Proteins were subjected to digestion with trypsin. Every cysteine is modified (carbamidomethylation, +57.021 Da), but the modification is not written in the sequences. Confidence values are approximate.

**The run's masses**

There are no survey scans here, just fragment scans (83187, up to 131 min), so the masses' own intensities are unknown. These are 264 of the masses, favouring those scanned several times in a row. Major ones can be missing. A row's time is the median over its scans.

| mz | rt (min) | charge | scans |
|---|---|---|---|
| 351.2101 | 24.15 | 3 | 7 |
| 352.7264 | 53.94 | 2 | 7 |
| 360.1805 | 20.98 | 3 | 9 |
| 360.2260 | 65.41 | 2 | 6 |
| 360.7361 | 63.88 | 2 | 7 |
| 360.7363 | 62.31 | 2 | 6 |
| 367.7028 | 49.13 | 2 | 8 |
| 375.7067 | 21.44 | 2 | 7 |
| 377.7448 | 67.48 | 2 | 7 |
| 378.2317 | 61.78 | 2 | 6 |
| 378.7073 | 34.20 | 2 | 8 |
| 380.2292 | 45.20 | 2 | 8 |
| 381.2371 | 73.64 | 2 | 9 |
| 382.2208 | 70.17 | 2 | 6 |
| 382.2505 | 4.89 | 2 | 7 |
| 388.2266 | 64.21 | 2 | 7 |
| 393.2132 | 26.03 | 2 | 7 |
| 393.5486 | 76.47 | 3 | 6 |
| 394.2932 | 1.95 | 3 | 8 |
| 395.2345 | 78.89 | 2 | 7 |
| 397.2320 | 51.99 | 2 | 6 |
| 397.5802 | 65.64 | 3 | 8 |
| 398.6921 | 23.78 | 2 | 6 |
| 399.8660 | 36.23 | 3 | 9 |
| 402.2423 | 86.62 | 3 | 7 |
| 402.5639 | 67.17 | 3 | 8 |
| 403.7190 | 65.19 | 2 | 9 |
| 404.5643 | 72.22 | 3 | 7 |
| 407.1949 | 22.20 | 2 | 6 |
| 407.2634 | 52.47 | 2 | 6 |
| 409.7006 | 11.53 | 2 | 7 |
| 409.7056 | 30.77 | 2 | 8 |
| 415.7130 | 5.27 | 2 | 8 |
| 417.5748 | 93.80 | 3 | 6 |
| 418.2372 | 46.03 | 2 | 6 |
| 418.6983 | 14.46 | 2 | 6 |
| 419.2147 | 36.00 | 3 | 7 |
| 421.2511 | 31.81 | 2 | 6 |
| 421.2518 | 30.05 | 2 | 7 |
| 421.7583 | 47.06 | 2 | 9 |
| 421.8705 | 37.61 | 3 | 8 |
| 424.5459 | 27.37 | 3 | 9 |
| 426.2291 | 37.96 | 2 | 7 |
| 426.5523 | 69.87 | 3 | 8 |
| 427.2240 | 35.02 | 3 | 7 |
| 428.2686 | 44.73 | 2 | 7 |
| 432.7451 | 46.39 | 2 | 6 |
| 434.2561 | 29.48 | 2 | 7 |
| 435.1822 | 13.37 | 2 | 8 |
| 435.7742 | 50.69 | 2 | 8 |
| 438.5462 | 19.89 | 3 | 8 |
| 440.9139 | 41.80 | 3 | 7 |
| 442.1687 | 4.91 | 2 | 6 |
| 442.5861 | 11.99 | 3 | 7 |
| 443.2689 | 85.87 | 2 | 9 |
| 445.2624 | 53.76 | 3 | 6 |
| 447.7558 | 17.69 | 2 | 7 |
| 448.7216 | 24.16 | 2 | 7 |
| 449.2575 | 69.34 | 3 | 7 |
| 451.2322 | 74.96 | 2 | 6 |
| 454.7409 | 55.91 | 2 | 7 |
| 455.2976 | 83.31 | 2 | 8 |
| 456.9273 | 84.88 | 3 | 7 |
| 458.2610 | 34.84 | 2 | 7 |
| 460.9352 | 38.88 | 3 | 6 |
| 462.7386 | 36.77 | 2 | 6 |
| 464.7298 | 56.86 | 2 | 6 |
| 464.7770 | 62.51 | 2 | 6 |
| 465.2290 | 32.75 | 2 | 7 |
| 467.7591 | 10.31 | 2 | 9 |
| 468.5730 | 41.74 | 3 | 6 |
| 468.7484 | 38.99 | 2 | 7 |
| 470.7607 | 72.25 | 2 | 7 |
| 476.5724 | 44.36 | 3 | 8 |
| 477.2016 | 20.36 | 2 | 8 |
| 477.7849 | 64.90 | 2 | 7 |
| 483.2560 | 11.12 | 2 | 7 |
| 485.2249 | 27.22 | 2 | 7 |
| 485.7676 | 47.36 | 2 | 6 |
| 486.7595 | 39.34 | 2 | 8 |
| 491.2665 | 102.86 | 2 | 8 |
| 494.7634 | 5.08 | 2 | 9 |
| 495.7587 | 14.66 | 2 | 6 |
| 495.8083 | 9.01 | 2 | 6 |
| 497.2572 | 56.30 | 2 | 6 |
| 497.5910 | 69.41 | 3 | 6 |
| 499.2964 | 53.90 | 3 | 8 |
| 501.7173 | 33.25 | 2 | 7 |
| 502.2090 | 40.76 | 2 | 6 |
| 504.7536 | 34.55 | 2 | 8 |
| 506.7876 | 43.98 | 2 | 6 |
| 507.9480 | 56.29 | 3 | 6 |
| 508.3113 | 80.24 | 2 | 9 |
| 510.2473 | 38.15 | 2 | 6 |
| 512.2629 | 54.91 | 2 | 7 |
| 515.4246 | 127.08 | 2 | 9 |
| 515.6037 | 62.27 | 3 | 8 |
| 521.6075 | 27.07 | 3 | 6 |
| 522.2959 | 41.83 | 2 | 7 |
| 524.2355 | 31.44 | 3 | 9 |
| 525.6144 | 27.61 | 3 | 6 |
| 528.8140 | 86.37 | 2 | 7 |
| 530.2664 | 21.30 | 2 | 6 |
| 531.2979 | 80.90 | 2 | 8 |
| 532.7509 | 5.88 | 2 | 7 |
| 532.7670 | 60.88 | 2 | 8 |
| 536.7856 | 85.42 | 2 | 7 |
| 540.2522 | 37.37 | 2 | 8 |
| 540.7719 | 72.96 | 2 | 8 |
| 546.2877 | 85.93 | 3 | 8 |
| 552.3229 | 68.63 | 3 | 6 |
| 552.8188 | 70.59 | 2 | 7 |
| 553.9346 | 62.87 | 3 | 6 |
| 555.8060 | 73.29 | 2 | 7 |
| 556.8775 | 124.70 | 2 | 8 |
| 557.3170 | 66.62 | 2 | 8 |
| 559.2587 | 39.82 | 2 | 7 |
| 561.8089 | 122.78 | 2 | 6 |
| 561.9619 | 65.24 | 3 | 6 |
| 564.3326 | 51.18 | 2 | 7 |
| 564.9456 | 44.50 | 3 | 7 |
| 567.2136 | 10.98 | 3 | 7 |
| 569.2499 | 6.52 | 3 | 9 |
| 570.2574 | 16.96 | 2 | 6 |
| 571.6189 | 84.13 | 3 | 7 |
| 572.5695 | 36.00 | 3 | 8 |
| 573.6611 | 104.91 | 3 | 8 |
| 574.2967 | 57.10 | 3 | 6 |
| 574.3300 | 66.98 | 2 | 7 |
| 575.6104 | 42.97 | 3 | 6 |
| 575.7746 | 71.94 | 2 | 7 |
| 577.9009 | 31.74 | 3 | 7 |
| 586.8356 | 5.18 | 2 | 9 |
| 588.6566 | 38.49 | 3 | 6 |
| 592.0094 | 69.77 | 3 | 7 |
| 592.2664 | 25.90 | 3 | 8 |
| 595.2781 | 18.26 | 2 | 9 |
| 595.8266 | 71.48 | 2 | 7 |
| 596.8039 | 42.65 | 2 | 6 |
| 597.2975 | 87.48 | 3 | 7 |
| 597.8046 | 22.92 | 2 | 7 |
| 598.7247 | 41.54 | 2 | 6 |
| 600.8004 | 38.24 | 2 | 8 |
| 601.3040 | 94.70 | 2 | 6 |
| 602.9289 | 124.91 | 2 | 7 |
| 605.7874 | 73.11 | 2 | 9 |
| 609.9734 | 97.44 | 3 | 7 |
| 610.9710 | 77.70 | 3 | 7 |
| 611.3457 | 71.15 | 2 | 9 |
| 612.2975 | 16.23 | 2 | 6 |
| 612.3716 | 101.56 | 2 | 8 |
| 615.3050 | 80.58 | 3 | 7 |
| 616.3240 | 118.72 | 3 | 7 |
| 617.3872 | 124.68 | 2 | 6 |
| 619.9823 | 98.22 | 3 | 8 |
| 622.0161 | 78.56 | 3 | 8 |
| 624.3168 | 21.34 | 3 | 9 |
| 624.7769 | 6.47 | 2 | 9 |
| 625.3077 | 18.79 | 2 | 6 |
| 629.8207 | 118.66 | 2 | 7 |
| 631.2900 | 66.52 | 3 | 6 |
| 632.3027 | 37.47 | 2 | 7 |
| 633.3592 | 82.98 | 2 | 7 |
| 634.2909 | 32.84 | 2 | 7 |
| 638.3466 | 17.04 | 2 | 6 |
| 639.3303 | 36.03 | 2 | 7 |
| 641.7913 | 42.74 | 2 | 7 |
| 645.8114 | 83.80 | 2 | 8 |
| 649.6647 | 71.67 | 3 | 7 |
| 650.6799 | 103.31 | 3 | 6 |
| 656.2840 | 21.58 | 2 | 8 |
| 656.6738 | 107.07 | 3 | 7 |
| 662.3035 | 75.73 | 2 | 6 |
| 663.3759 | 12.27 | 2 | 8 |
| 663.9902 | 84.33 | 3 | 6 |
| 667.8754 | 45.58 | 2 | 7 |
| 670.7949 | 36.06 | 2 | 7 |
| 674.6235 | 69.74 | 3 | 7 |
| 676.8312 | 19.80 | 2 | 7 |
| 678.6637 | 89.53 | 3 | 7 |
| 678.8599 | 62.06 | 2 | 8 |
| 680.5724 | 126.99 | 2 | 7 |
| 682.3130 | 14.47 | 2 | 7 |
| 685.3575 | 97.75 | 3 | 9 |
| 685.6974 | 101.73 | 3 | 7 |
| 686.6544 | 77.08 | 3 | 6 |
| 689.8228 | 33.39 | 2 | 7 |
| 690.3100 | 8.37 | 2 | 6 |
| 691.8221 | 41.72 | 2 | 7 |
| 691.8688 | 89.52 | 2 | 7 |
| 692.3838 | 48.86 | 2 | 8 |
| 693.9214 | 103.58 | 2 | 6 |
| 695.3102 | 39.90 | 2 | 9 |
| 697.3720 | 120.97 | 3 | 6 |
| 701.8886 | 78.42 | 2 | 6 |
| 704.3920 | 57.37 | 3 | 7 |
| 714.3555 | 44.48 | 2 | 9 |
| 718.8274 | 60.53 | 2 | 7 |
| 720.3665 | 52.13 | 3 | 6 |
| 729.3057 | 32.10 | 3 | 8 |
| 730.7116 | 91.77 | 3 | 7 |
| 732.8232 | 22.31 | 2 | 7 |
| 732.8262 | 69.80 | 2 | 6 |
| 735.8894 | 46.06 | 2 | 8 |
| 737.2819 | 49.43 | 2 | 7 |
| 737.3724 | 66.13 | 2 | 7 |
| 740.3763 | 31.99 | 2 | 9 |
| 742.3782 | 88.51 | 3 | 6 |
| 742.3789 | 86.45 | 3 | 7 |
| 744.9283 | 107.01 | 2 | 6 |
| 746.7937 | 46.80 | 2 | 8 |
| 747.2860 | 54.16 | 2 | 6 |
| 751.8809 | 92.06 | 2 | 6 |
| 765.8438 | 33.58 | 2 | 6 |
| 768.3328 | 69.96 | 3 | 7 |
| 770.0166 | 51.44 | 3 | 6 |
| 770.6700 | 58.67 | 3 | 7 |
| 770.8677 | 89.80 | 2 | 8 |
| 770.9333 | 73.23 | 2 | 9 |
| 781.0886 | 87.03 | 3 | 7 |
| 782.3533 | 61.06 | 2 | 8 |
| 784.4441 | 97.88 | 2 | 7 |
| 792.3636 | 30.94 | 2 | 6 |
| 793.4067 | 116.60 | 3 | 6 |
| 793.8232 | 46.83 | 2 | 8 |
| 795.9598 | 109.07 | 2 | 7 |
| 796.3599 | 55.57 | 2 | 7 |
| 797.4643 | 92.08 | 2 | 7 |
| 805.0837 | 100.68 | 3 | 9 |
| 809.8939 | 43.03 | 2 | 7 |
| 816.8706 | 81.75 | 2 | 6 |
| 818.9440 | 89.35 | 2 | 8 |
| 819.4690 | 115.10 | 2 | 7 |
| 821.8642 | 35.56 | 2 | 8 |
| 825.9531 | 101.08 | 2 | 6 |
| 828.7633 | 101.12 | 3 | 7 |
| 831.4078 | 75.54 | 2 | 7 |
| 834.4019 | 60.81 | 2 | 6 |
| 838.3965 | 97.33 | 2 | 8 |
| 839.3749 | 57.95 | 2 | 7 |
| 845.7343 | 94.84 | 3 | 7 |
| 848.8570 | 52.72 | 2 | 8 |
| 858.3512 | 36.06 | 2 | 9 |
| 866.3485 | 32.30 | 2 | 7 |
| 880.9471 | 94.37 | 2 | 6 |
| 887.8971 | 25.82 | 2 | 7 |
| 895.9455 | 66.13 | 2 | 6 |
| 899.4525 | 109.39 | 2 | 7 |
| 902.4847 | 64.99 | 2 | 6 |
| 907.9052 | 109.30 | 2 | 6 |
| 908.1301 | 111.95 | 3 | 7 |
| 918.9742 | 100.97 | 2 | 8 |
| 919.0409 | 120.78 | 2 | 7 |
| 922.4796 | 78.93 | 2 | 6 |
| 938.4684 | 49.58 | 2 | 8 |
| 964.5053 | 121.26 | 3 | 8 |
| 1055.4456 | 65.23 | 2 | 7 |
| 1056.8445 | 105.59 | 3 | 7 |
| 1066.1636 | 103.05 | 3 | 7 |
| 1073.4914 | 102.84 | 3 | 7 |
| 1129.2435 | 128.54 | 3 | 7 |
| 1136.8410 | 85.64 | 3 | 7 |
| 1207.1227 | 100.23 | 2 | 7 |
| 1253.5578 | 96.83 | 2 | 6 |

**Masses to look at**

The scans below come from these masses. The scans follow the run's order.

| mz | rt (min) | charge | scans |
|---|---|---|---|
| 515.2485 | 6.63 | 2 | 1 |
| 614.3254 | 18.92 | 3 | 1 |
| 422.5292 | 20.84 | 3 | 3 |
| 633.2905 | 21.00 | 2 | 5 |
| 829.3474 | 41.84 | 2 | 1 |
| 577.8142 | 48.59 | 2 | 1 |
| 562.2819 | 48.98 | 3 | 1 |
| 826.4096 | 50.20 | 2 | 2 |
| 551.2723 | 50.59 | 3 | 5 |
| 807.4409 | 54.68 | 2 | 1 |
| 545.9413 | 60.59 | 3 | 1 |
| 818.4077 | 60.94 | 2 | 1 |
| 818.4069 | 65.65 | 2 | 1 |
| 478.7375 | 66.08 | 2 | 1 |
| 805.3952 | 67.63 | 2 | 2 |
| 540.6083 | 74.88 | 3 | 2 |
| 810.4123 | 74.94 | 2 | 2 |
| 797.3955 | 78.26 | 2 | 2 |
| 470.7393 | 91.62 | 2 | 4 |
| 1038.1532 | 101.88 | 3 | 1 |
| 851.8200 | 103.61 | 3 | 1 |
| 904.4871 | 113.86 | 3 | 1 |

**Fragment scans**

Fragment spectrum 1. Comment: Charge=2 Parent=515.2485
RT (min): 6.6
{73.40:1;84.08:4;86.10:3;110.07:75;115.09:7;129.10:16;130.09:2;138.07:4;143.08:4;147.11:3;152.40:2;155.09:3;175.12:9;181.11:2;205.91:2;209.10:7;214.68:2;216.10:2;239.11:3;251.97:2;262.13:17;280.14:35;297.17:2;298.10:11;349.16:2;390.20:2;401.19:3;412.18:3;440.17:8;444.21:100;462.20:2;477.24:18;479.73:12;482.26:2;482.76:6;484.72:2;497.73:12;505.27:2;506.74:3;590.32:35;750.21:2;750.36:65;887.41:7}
Call: AAHCISNTR
Certainty: 99%
Fragment assignments: Imm-L/I = 86.10, Imm-H = 110.07, a2 = 115.09, b2 = 143.08, y1 = 175.12, int(AH-CO) = 181.11, int(AH) = 209.10, int(NT) = 216.10, b3-H2O = 262.13, b3 = 280.14, int(HC) = 298.10, y3 = 390.20, a4 = 412.18, b4 = 440.17, y7++ = 444.21, y4 = 477.24, y8++ = 479.73, prec-NH3++ = 506.74, y5 = 590.32, y6 = 750.36, y7 = 887.41

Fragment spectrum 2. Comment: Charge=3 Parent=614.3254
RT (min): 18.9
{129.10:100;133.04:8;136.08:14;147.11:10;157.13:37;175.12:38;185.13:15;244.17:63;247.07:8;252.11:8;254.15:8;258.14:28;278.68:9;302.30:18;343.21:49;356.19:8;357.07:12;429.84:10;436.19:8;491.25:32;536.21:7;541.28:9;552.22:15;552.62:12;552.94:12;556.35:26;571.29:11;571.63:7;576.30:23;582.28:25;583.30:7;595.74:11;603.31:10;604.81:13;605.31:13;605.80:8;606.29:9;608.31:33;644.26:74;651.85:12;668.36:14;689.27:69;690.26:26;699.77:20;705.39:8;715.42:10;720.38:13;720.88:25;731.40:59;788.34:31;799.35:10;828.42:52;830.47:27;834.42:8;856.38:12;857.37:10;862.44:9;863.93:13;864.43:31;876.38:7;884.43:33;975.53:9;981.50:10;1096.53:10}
Call: LASEHQSEKVGEEIRK as its M+1 isotope
Certainty: 90%
Fragment assignments: y1-H2O = 129.10, y1 = 147.11, a2 = 157.13, b2 = 185.13, a3 = 244.17, b3-H2O = 254.15, y14+++ = 552.62, y15+++ = 576.30, prec-NH3+++ = 608.31, y11++ = 651.85, y12++ = 720.38, y12++ M+1 = 720.88, y6 = 731.40, y14++ = 828.42, y7 = 830.47, y15++ = 863.93, y15++ M+1 = 864.43

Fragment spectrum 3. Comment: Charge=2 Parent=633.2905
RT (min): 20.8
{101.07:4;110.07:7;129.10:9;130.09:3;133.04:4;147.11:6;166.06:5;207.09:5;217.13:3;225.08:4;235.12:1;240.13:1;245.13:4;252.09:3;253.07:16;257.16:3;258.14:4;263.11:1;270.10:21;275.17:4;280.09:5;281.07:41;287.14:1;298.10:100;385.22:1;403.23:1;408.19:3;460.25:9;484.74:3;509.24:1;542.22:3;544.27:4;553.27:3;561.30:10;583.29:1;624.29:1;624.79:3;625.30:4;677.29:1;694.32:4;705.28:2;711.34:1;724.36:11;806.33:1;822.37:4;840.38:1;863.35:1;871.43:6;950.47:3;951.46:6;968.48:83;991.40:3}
Call: CHPFYTGQQK
Certainty: 99%
Fragment assignments: Imm-Q = 101.07, Imm-H = 110.07, y1-H2O = 129.10, y1-NH3 = 130.09, a1 = 133.04, y1 = 147.11, int(PF-CO) = 217.13, int(HP) = 235.12, int(PF) = 245.13, y2-H2O = 257.16, y2-NH3 = 258.14, a2 = 270.10, y2 = 275.17, b2-H2O = 280.09, int(TGQ) = 287.14, b2 = 298.10, y3-H2O = 385.22, y3 = 403.23, int(PFY) = 408.19, y4 = 460.25, y8++ = 484.74, int(PFYT) = 509.24, b4 = 542.22, y5-NH3 = 544.27, y9++ = 553.27, y5 = 561.30, prec-H2O++ = 624.29, prec-NH3++ = 624.79, a5 = 677.29, int(PFYTGQ) = 694.32, b5 = 705.28, y6 = 724.36, b6 = 806.33, b7 = 863.35, y7 = 871.43, y8-H2O = 950.47, y8-NH3 = 951.46, y8 = 968.48, b8 = 991.40

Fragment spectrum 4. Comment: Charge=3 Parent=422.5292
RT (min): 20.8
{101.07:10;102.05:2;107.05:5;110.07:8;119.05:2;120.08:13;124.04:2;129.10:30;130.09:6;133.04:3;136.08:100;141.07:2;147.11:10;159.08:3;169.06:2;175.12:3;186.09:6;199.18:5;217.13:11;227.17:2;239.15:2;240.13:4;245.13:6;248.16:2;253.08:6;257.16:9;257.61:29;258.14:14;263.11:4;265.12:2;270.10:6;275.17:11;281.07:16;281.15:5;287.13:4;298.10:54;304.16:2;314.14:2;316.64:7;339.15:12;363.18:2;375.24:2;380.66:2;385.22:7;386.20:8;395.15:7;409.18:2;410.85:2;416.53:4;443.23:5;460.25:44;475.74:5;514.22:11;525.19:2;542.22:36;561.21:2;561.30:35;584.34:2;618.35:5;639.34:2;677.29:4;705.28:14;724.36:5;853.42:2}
The same neutral mass as scan 3, at another charge and at about the same time. Shared peaks include that scan's b2, b4, b5, y1, y2, y4, y5 and y6.
Call: CHPFYTGQQK
Certainty: 99%
Fragment assignments: Imm-Q = 101.07, Imm-H = 110.07, Imm-F = 120.08, y1-H2O = 129.10, y1-NH3 = 130.09, a1 = 133.04, Imm-Y = 136.08, int(TG-H2O) = 141.07, y1 = 147.11, int(TG) = 159.08, int(GQ) = 186.09, int(PF-CO) = 217.13, int(PF) = 245.13, y2-H2O = 257.16, y2-NH3 = 258.14, int(YT) = 265.12, a2 = 270.10, y2 = 275.17, y5++ = 281.15, int(TGQ) = 287.13, b2 = 298.10, int(GQQ) = 314.14, y3-H2O = 385.22, y3-NH3 = 386.20, b3 = 395.15, prec-H2O+++ = 416.53, y4-NH3 = 443.23, y4 = 460.25, y8-H2O++ = 475.74, a4 = 514.22, b4 = 542.22, y5 = 561.30, a5 = 677.29, b5 = 705.28, y6 = 724.36, y7-H2O = 853.42

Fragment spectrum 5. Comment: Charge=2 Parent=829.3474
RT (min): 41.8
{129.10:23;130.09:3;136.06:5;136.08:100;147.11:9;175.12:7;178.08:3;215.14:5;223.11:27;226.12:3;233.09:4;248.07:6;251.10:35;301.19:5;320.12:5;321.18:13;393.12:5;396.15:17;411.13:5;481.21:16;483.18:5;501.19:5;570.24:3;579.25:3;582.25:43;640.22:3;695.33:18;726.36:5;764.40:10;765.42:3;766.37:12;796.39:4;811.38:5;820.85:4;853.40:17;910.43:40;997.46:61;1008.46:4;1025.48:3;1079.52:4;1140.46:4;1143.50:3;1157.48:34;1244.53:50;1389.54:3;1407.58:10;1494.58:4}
Call: YSYSCSGSAITCSSK
Certainty: 99%
Fragment assignments: y1-H2O = 129.10, y1-NH3 = 130.09, Imm-Y = 136.08, y1 = 147.11, int(IT) = 215.14, a2 = 223.11, b2-H2O = 233.09, int(SC) = 248.07, b2 = 251.10, y3 = 321.18, int(YSC-H2O) = 393.12, b3-H2O = 396.15, int(YSC) = 411.13, y4 = 481.21, b4-H2O = 483.18, b4 = 501.19, y11-H2O++ = 570.24, y11++ = 579.25, y5 = 582.25, y6 = 695.33, y7 = 766.37, y8 = 853.40, y9 = 910.43, y10 = 997.46, y11-NH3 = 1140.46, y11 = 1157.48, y12 = 1244.53, y13 = 1407.58

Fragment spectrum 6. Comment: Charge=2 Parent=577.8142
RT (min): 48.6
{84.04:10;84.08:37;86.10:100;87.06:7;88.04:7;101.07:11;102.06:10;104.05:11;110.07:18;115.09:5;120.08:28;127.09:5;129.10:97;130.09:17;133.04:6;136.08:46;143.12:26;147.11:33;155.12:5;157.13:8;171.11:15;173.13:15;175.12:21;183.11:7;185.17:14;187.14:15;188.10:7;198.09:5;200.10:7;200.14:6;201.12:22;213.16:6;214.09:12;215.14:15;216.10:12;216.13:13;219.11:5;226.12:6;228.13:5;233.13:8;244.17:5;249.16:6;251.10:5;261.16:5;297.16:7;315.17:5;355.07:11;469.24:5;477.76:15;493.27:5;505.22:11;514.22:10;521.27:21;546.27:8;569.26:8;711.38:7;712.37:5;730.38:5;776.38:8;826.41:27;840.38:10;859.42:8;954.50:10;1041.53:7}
Call: ISKDAFAAGFK
Certainty: 99%
Fragment assignments: Imm-K-NH3 = 84.08, Imm-L/I = 86.10, Imm-D = 88.04, Imm-F = 120.08, y1-H2O = 129.10, y1-NH3 = 130.09, y1 = 147.11, a2 = 173.13, b2-H2O = 183.11, int(AAG) = 200.10, b2 = 201.12, int(KDA) = 315.17, y9-NH3++ = 469.24, y9++ = 477.76, y5 = 493.27, y10++ = 521.27, y7 = 711.38, y8 = 826.41, y9 = 954.50, y10 = 1041.53

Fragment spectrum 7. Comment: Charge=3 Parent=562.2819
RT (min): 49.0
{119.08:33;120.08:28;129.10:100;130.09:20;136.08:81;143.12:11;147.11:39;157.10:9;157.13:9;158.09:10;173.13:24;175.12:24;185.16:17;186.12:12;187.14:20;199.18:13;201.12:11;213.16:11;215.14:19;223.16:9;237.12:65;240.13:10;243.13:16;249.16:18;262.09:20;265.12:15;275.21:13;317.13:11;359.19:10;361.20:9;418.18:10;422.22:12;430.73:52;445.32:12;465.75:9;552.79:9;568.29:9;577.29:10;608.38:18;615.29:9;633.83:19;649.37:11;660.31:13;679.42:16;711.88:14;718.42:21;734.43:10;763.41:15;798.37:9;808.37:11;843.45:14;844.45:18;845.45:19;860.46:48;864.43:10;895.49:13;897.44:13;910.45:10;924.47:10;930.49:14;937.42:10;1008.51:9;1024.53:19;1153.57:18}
Call: TCGVIEEDTAYGIKK as its M+1 isotope
Certainty: 99%
Fragment assignments: y1-H2O = 129.10, y1-NH3 = 130.09, Imm-Y = 136.08, y1 = 147.11, b2 = 262.09, y2 = 275.21, int(CGV) = 317.13, b4 = 418.18, y4 = 445.32, y10-H2O++ = 568.29, y10++ = 577.29, y5 = 608.38, y11++ = 633.83, b6 = 660.31, y6 = 679.42, y13++ = 711.88, y8 = 895.49, y9 = 1024.53, y10 = 1153.57

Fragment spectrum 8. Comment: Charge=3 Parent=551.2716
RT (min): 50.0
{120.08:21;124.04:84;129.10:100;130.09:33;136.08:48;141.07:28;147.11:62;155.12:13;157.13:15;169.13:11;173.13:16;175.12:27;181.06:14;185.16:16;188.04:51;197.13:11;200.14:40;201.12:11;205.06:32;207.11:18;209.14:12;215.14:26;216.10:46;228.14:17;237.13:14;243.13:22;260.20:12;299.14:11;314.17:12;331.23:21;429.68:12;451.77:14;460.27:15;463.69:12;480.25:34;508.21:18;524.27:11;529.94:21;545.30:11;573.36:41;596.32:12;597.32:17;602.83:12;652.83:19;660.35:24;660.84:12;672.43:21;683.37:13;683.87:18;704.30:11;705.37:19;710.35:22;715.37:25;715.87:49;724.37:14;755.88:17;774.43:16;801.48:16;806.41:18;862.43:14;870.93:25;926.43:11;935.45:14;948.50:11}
Call: GM(ox)QDKQM(ox)EVLEAIK
Certainty: 99%
Fragment assignments: y1-H2O = 129.10, y1-NH3 = 130.09, b2-CH4SO = 141.07, y1 = 147.11, b2 = 205.06, y2 = 260.20, int(LEA) = 314.17, y3 = 331.23, y4 = 460.27, prec-CH4SO+++ = 529.94, y5 = 573.36, y10++ = 602.83, y11++ = 660.35, y6 = 672.43, b6 = 704.30, y12-H2O++ = 715.37, y12-NH3++ = 715.87, y12++ = 724.37, y7 = 801.48, y8 = 948.50

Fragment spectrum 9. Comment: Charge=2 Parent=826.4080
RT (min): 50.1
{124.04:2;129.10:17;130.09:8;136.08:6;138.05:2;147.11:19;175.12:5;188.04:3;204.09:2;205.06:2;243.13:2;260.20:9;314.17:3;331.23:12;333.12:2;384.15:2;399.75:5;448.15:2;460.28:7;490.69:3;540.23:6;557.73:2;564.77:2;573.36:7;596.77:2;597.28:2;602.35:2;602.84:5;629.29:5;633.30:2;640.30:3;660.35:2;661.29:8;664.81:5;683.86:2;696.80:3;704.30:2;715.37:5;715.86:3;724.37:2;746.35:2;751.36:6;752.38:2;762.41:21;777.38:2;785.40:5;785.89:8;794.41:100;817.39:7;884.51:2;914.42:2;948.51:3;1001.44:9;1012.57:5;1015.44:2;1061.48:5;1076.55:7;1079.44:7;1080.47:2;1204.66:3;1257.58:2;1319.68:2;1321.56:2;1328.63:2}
The same neutral mass as scan 8, at another charge and at about the same time. The peaks in common include scan 8's y2, y3, y4, y5, y8, y10++, y11++ and y12++.
Call: GM(ox)QDKQM(ox)EVLEAIK
Certainty: 99%
Fragment assignments: y1-H2O = 129.10, y1-NH3 = 130.09, y1 = 147.11, b2 = 205.06, y2 = 260.20, int(LEA) = 314.17, y3 = 331.23, b3 = 333.12, b4-CH4SO = 384.15, b4 = 448.15, y4 = 460.28, b8++ = 490.69, b9++ = 540.23, y5 = 573.36, b10++ = 596.77, y10++ = 602.84, b6-CH4SO = 640.30, y11++ = 660.35, b11++ = 661.29, b12++ = 696.80, b6 = 704.30, y12-H2O++ = 715.37, y12-NH3++ = 715.86, y12++ = 724.37, prec-CH4SO++ = 794.41, prec-H2O++ = 817.39, y8-CH4SO = 884.51, y8 = 948.51, y9-CH4SO = 1012.57, b9-CH4SO = 1015.44, y9 = 1076.55, b9 = 1079.44, y10 = 1204.66, b11-CH4SO = 1257.58, y11 = 1319.68, b11 = 1321.56

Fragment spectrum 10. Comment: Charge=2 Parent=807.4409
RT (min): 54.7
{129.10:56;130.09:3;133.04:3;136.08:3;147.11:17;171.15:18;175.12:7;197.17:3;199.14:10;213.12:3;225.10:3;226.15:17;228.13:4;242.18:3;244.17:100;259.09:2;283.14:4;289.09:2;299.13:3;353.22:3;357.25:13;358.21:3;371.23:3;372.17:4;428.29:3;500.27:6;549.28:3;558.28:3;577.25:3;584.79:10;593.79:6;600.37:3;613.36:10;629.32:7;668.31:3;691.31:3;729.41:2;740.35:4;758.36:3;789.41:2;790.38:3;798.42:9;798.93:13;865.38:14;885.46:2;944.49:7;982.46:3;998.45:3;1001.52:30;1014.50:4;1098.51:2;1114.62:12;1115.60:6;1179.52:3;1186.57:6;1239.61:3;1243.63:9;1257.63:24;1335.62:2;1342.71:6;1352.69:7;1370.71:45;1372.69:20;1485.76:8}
Call: KLEELGSQETAALPK
Certainty: 99%
Fragment assignments: y1-H2O = 129.10, y1-NH3 = 130.09, y1 = 147.11, y2-H2O = 226.15, b2 = 242.18, y2 = 244.17, int(EE) = 259.09, b3-H2O = 353.22, y3 = 357.25, b3 = 371.23, int(LEE) = 372.17, y4 = 428.29, b4 = 500.27, b10-H2O++ = 549.28, b10++ = 558.28, b11-H2O++ = 584.79, b11++ = 593.79, y6 = 600.37, b5 = 613.36, b12++ = 629.32, y7 = 729.41, prec-NH3++ = 798.93, b8 = 885.46, y9 = 944.49, y10 = 1001.52, b9 = 1014.50, y11 = 1114.62, b12-H2O = 1239.61, y12 = 1243.63, b12 = 1257.63, a13 = 1342.71, b13-H2O = 1352.69, b13 = 1370.71, y13 = 1372.69, y14 = 1485.76

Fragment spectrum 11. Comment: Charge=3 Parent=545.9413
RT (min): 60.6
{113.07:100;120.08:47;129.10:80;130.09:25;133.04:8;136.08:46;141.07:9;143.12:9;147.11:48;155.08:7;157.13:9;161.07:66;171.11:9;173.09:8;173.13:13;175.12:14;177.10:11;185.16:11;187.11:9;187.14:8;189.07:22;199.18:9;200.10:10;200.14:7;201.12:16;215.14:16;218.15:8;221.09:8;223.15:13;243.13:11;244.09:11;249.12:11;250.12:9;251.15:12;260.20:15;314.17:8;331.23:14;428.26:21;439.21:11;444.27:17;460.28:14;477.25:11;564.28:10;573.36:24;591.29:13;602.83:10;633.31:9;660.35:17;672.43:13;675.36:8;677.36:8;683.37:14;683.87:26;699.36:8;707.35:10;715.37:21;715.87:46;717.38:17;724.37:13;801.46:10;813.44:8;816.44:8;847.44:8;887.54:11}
Against scan 8, the neutral mass is about 15.99 Da lighter. Shared peaks include that scan's y3, y4, y5, y6, y7, y10++, y11++ and y12++. Moved by the same mass: scan 8's b2 to 189.07.
Call: GMQDKQM(ox)EVLEAIK
Certainty: 99%
Fragment assignments: y1-H2O = 129.10, y1-NH3 = 130.09, y1 = 147.11, a2 = 161.07, b2 = 189.07, y2 = 260.20, int(LEA) = 314.17, y3 = 331.23, y4 = 460.28, y5 = 573.36, y10++ = 602.83, y11++ = 660.35, y6 = 672.43, y12-H2O++ = 715.37, y12-NH3++ = 715.87, y12++ = 724.37, y7 = 801.46

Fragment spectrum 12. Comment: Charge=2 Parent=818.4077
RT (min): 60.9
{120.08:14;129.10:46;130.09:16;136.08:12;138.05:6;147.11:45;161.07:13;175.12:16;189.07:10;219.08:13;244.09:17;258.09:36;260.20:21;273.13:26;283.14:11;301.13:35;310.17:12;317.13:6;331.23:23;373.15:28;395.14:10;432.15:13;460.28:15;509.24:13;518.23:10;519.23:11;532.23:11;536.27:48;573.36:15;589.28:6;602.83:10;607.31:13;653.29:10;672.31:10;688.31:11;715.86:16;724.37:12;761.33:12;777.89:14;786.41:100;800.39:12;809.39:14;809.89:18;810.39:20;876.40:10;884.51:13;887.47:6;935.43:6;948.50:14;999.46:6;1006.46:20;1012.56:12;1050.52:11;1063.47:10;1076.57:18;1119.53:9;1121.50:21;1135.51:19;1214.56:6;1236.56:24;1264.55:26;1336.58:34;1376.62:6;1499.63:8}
The same neutral mass as scan 11, in a different charge state and at about the same time. The peaks in common include scan 11's b2, y1, y2, y3, y4, y5, y10++ and y12++.
Call: GMQDKQM(ox)EVLEAIK
Certainty: 99%
Fragment assignments: y1-H2O = 129.10, y1-NH3 = 130.09, y1 = 147.11, a2 = 161.07, b2 = 189.07, y2 = 260.20, b3 = 317.13, y3 = 331.23, b4 = 432.15, y4 = 460.28, b9++ = 532.23, y5 = 573.36, y10++ = 602.83, b11++ = 653.29, b6 = 688.31, y12-NH3++ = 715.86, y12++ = 724.37, prec-CH4SO++ = 786.41, prec-H2O++ = 809.39, prec-NH3++ = 809.89, prec-NH3++ M+1 = 810.39, y8-CH4SO = 884.51, y8 = 948.50, b9-CH4SO = 999.46, y9-CH4SO = 1012.56, y9 = 1076.57, b12 = 1376.62

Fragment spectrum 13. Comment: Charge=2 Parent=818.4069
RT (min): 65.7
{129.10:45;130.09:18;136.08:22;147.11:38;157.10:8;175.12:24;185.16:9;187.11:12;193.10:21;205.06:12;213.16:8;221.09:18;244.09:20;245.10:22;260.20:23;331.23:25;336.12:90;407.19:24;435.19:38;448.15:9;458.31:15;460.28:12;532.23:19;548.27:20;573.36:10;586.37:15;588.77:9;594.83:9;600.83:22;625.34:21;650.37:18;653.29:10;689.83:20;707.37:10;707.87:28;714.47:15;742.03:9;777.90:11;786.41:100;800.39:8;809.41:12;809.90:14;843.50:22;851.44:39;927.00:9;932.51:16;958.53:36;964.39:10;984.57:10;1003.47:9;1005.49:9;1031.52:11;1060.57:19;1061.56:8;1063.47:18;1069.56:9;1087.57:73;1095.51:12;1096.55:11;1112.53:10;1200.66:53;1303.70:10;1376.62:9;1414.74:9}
The same precursor as scan 12, but 5 min later. A modification may sit on another residue here, which would move the fragments between the two sites. Shared peaks include scan 12's b9++, b11++, b12, y1, y2, y3, y4 and y5.
Call: GM(ox)QDKQMEVLEAIK
Certainty: 99%
Fragment assignments: y1-H2O = 129.10, y1-NH3 = 130.09, y1 = 147.11, b2 = 205.06, y2 = 260.20, y3 = 331.23, b4 = 448.15, y4 = 460.28, b9++ = 532.23, y5 = 573.36, b10++ = 588.77, y10++ = 594.83, b11++ = 653.29, y12-H2O++ = 707.37, prec-CH4SO++ = 786.41, prec-H2O++ = 809.41, prec-NH3++ = 809.90, y8 = 932.51, b8 = 964.39, y9 = 1060.57, b10-CH4SO = 1112.53, y11 = 1303.70, b12 = 1376.62

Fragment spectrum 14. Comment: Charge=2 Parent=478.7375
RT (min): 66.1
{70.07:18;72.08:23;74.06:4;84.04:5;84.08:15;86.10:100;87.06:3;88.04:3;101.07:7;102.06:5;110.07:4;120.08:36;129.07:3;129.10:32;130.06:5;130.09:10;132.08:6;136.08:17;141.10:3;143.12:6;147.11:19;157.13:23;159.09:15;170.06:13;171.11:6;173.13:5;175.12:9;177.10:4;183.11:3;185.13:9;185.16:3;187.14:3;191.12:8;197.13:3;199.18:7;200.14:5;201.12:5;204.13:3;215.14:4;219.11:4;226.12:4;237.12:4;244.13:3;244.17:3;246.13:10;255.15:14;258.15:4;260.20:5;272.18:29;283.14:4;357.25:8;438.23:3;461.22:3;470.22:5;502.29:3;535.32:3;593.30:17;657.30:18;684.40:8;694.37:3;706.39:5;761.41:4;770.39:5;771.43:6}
Call: WLTM(ox)FSR
Certainty: 90%
Fragment assignments: Imm-T = 74.06, Imm-L/I = 86.10, Imm-F = 120.08, Imm-W = 159.09, y1 = 175.12, a2 = 272.18, prec-NH3++ = 470.22, y5-CH4SO = 593.30, y5 = 657.30, y6-CH4SO = 706.39, y6 = 770.39

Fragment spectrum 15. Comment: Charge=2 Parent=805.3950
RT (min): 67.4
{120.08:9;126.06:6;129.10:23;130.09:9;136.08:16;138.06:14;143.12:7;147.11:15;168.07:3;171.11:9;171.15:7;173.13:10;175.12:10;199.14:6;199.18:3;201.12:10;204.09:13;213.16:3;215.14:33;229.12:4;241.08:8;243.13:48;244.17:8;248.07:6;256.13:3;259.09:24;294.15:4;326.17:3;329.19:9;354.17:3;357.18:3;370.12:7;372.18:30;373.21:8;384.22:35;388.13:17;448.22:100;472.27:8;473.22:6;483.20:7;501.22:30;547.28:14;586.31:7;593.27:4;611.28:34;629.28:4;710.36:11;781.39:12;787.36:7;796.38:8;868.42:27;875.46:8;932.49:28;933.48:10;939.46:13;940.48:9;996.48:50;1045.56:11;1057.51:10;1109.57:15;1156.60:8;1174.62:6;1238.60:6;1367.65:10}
Call: IEEELGASAVYPGM(ox)K
Certainty: 99%
Fragment assignments: y1-H2O = 129.10, y1-NH3 = 130.09, Imm-Y = 136.08, int(LG-CO) = 143.12, y1 = 147.11, int(LG) = 171.11, a2 = 215.14, int(EE-H2O) = 241.08, b2 = 243.13, int(EE) = 259.09, y2 = 294.15, b3-H2O = 354.17, int(EEE-H2O) = 370.12, b3 = 372.18, y4-CH4SO = 384.22, int(EEE) = 388.13, y4 = 448.22, a4 = 473.22, b4-H2O = 483.20, b4 = 501.22, y5-CH4SO = 547.28, y5 = 611.28, y6 = 710.36, y7 = 781.39, y8 = 868.42, y9-CH4SO = 875.46, y10-CH4SO = 932.49, y9 = 939.46, y10 = 996.48, y11-CH4SO = 1045.56, y11 = 1109.57, y12-CH4SO = 1174.62, y12 = 1238.60, y13 = 1367.65

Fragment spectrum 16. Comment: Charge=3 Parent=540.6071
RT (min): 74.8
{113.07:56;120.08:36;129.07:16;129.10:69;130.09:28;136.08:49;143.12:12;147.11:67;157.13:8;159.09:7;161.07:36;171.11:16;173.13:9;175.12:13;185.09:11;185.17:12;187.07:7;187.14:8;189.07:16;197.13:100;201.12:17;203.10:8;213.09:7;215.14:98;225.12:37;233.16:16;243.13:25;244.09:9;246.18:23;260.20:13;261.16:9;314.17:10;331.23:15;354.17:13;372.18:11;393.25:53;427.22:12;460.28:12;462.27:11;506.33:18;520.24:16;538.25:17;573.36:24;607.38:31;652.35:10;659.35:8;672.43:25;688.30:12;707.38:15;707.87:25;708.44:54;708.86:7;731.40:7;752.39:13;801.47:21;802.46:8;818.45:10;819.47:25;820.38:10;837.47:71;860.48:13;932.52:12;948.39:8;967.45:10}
Relative to scan 13, this peptide measures about 16.00 Da lighter. Recurring here: that scan's y1, y2, y3, y4, y5 and y8. Moved by the same mass: that scan's b2 to 189.07, b8 to 948.39.
Call: GMQDKQMEVLEAIK
Certainty: 99%
Fragment assignments: y1-H2O = 129.10, y1-NH3 = 130.09, y1 = 147.11, a2 = 161.07, b2 = 189.07, y2 = 260.20, int(LEA) = 314.17, y3 = 331.23, y4 = 460.28, y5 = 573.36, y11++ = 652.35, y6 = 672.43, b6 = 688.30, y12-H2O++ = 707.38, y12-NH3++ = 707.87, y7 = 801.47, y8 = 932.52, b8 = 948.39

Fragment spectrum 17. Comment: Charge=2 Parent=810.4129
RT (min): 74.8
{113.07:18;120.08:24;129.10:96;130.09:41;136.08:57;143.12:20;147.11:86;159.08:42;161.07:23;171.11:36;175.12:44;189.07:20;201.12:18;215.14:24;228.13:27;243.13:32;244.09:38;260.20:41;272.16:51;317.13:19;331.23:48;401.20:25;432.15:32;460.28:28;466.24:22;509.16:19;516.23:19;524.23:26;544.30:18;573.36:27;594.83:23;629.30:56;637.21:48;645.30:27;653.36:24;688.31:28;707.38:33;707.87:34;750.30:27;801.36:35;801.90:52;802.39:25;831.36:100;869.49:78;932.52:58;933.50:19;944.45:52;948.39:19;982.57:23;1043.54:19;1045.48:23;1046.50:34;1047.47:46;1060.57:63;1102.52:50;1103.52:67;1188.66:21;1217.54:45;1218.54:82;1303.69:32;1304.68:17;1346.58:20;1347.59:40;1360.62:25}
The same neutral mass as scan 16, in a different charge state and at about the same time. Recurring here: that scan's b6, b8, y1, y2, y3, y4, y5 and y8.
Call: GMQDKQMEVLEAIK
Certainty: 99%
Fragment assignments: y1-H2O = 129.10, y1-NH3 = 130.09, y1 = 147.11, a2 = 161.07, b2 = 189.07, y2 = 260.20, b3 = 317.13, y3 = 331.23, b4 = 432.15, y4 = 460.28, b9++ = 524.23, y5 = 573.36, y10++ = 594.83, b11++ = 645.30, b6 = 688.31, y12-H2O++ = 707.38, y12-NH3++ = 707.87, prec-NH3++ = 801.90, y8 = 932.52, b8 = 948.39, y9-NH3 = 1043.54, b9 = 1047.47, y9 = 1060.57, y10 = 1188.66, y11 = 1303.69, b12 = 1360.62

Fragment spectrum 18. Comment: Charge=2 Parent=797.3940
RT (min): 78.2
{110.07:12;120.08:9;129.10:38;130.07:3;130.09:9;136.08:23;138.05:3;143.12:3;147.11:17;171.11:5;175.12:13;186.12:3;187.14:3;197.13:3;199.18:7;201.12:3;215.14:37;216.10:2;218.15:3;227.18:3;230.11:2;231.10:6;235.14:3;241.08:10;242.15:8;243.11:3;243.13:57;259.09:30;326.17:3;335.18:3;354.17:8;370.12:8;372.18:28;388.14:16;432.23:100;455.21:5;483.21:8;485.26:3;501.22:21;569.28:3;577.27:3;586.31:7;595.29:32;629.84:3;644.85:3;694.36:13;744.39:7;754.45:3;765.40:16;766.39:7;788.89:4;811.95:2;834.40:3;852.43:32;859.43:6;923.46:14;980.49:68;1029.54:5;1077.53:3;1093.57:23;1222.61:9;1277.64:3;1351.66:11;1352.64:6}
Compared with scan 15, the neutral mass is about 16.00 Da lighter. The peaks in common include that scan's b2, b3, b4 and y1. Moved by the same mass: scan 15's y4 to 432.23, y5 to 595.29, y6 to 694.36, y7 to 765.40, y8 to 852.43.
Call: IEEELGASAVYPGMK
Certainty: 99%
Fragment assignments: y1-H2O = 129.10, y1-NH3 = 130.09, Imm-Y = 136.08, int(LG-CO) = 143.12, y1 = 147.11, int(LG) = 171.11, a2 = 215.14, int(GAS) = 216.10, int(ASA) = 230.11, int(EE-CO) = 231.10, int(EE-H2O) = 241.08, int(LGA) = 242.15, b2 = 243.13, int(EE) = 259.09, y3 = 335.18, b3-H2O = 354.17, int(EEE-H2O) = 370.12, b3 = 372.18, int(EEE) = 388.14, y4 = 432.23, b4-H2O = 483.21, b4 = 501.22, y5 = 595.29, y6 = 694.36, y7 = 765.40, y8 = 852.43, y9 = 923.46, y10 = 980.49, y11 = 1093.57, y12 = 1222.61, y13 = 1351.66

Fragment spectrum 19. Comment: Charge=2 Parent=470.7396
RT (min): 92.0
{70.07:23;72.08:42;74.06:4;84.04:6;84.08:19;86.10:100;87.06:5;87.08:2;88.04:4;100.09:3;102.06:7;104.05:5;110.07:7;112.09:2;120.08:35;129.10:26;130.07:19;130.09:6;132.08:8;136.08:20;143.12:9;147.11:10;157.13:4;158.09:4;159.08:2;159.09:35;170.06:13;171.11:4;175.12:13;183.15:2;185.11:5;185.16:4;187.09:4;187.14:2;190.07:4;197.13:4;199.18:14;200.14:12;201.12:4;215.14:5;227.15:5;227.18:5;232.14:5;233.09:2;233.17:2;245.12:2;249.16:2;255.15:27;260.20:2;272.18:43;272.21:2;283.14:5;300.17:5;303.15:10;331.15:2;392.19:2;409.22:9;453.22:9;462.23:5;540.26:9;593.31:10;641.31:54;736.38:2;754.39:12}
Relative to scan 14, the neutral mass is about 16.00 Da lighter. The peaks in common include that scan's y1. Shifted by that mass: scan 14's y5 to 641.31, y6 to 754.39.
Call: WLTMFSR
Certainty: 98%
Fragment assignments: Imm-T = 74.06, Imm-L/I = 86.10, Imm-M = 104.05, Imm-R-NH3 = 112.09, Imm-F = 120.08, y1-NH3 = 158.09, Imm-W = 159.09, y1 = 175.12, int(LT-CO) = 187.14, int(LT-H2O) = 197.13, int(LT) = 215.14, int(TM) = 233.09, y2-NH3 = 245.12, a2 = 272.18, b2 = 300.17, y3-NH3 = 392.19, y3 = 409.22, prec-NH3++ = 462.23, y4 = 540.26, y5 = 641.31, y6-H2O = 736.38, y6 = 754.39

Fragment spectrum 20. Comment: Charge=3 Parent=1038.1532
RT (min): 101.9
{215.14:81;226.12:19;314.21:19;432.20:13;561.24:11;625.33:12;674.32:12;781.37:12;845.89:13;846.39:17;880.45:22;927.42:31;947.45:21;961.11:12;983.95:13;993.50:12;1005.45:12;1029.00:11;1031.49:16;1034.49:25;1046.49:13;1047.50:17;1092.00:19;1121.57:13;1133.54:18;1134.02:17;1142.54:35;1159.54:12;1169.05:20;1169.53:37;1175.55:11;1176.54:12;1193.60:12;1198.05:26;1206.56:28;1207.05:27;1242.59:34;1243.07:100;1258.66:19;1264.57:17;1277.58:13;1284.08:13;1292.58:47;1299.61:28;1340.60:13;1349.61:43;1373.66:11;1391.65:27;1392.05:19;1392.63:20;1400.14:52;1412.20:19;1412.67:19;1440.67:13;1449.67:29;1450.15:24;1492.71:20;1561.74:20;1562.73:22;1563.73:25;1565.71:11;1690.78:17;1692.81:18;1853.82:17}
Call: TIVTNGDQTDTIYEGMDHQLTFEQSLR
Certainty: 99%
Fragment assignments: b2 = 215.14, b3 = 314.21, y13++ = 781.37, y14++ = 845.89, y14++ M+1 = 846.39, y7 = 880.45, y15++ = 927.42, y16++ = 983.95, y17++ = 1034.49, y18++ = 1092.00, y19-H2O++ = 1133.54, y19-NH3++ = 1134.02, y19++ = 1142.54, y20-NH3++ = 1198.05, y20++ = 1206.56, b12-NH3 = 1242.59, y10 = 1258.66, y22-NH3++ = 1284.08, y22++ = 1292.58, y23-H2O++ = 1340.60, y23++ = 1349.61, y11 = 1373.66, y24++ = 1400.14, y25-H2O++ = 1440.67, y25++ = 1449.67, y13 = 1561.74, y13 M+1 = 1562.73, y13 M+2 = 1563.73, y14 = 1690.78, y15 = 1853.82

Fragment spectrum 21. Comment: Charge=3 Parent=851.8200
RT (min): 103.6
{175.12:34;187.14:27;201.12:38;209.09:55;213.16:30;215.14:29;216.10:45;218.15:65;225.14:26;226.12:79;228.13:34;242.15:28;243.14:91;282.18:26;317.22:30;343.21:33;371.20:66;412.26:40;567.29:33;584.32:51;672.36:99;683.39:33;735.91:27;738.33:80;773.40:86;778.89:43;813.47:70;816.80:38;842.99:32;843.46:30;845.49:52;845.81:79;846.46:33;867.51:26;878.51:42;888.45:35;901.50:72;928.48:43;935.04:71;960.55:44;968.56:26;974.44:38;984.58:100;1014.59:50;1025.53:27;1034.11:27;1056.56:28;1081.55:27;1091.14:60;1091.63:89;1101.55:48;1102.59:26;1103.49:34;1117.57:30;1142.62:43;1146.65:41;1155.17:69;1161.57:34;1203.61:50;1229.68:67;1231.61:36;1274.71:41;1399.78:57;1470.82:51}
Call: NKQNVVLATIAGLSQLKTPEEVAK as its M+2 isotope
Certainty: 99%
Fragment assignments: int(TI-CO) = 187.14, y2-NH3 = 201.12, int(VL) = 213.16, int(TI) = 215.14, int(SQ) = 216.10, y2 = 218.15, b2-H2O = 225.14, b2-NH3 = 226.12, int(QL) = 242.15, b2 = 243.14, y3 = 317.22, a3 = 343.21, b3 = 371.20, b5-NH3 = 567.29, b5 = 584.32, y6 = 672.36, b6 = 683.39, y14++ = 735.91, y7 = 773.40, y16++ = 842.99, prec-NH3+++ = 845.49, b8 = 867.51, y17++ = 878.51, y8 = 901.50, y18++ = 935.04, b9 = 968.56, y19++ = 984.58, y9 = 1014.59, y20++ = 1034.11, y21++ = 1091.14, y21++ M+1 = 1091.63, y10 = 1142.62, y22-NH3++ = 1146.65, y22++ = 1155.17, y11 = 1229.68, y13 = 1399.78, y14 = 1470.82

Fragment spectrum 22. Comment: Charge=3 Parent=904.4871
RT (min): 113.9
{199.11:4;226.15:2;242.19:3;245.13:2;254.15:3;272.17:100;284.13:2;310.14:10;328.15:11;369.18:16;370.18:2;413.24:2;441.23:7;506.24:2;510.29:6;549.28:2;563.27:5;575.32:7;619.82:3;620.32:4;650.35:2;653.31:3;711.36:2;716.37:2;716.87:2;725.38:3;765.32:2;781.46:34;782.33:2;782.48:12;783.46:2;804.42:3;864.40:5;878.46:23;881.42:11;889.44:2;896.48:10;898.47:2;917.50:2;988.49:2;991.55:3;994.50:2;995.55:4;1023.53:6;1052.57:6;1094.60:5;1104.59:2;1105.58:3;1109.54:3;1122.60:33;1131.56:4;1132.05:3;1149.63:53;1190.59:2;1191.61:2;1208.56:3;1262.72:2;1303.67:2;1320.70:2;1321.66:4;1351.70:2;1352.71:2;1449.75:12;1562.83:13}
Call: KIPFFNFEVPTELPGVDPAILDPR
Certainty: 90%
Fragment assignments: int(PT) = 199.11, b2 = 242.19, int(PF) = 245.13, int(PGV) = 254.15, y2 = 272.17, int(DPA) = 284.13, int(PTE-H2O) = 310.14, int(PTE) = 328.15, int(PGVD) = 369.18, y3-NH3 = 370.18, int(AILD) = 413.24, int(PTEL) = 441.23, int(PFFN) = 506.24, int(PAILD) = 510.29, y11++ = 575.32, int(PFFNF) = 653.31, b12-H2O++ = 716.37, b12-H2O++ M+1 = 716.87, b12++ = 725.38, y7 = 781.46, y8 = 896.48, y9 = 995.55, b8 = 1023.53, y10 = 1052.57, a9 = 1094.60, b9-H2O = 1104.59, b9-NH3 = 1105.58, b9 = 1122.60, y11 = 1149.63, y12 = 1262.72, b11-NH3 = 1303.67, b11 = 1320.70, b12 = 1449.75, b13 = 1562.83

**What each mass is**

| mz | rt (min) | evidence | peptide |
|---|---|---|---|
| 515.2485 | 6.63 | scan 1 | AAHCISNTR |
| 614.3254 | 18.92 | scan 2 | LASEHQSEKVGEEIRK as its M+1 isotope |
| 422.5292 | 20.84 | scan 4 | CHPFYTGQQK |
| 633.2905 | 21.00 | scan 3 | CHPFYTGQQK |
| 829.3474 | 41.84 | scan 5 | YSYSCSGSAITCSSK |
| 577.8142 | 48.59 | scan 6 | ISKDAFAAGFK |
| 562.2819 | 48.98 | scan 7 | TCGVIEEDTAYGIKK as its M+1 isotope |
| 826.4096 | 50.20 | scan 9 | GM(ox)QDKQM(ox)EVLEAIK |
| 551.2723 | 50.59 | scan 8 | GM(ox)QDKQM(ox)EVLEAIK |
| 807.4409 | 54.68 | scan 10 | KLEELGSQETAALPK |
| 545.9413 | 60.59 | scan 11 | GMQDKQM(ox)EVLEAIK |
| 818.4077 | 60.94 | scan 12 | GMQDKQM(ox)EVLEAIK |
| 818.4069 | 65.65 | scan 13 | GM(ox)QDKQMEVLEAIK |
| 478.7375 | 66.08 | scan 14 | WLTM(ox)FSR |
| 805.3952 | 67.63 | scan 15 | IEEELGASAVYPGM(ox)K |
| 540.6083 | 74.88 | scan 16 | GMQDKQMEVLEAIK |
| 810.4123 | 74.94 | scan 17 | GMQDKQMEVLEAIK |
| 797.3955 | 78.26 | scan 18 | IEEELGASAVYPGMK |
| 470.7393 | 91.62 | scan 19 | WLTMFSR |
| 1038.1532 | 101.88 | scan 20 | TIVTNGDQTDTIYEGMDHQLTFEQSLR |
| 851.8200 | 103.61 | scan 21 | NKQNVVLATIAGLSQLKTPEEVAK as its M+2 isotope |
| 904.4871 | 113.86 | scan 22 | KIPFFNFEVPTELPGVDPAILDPR |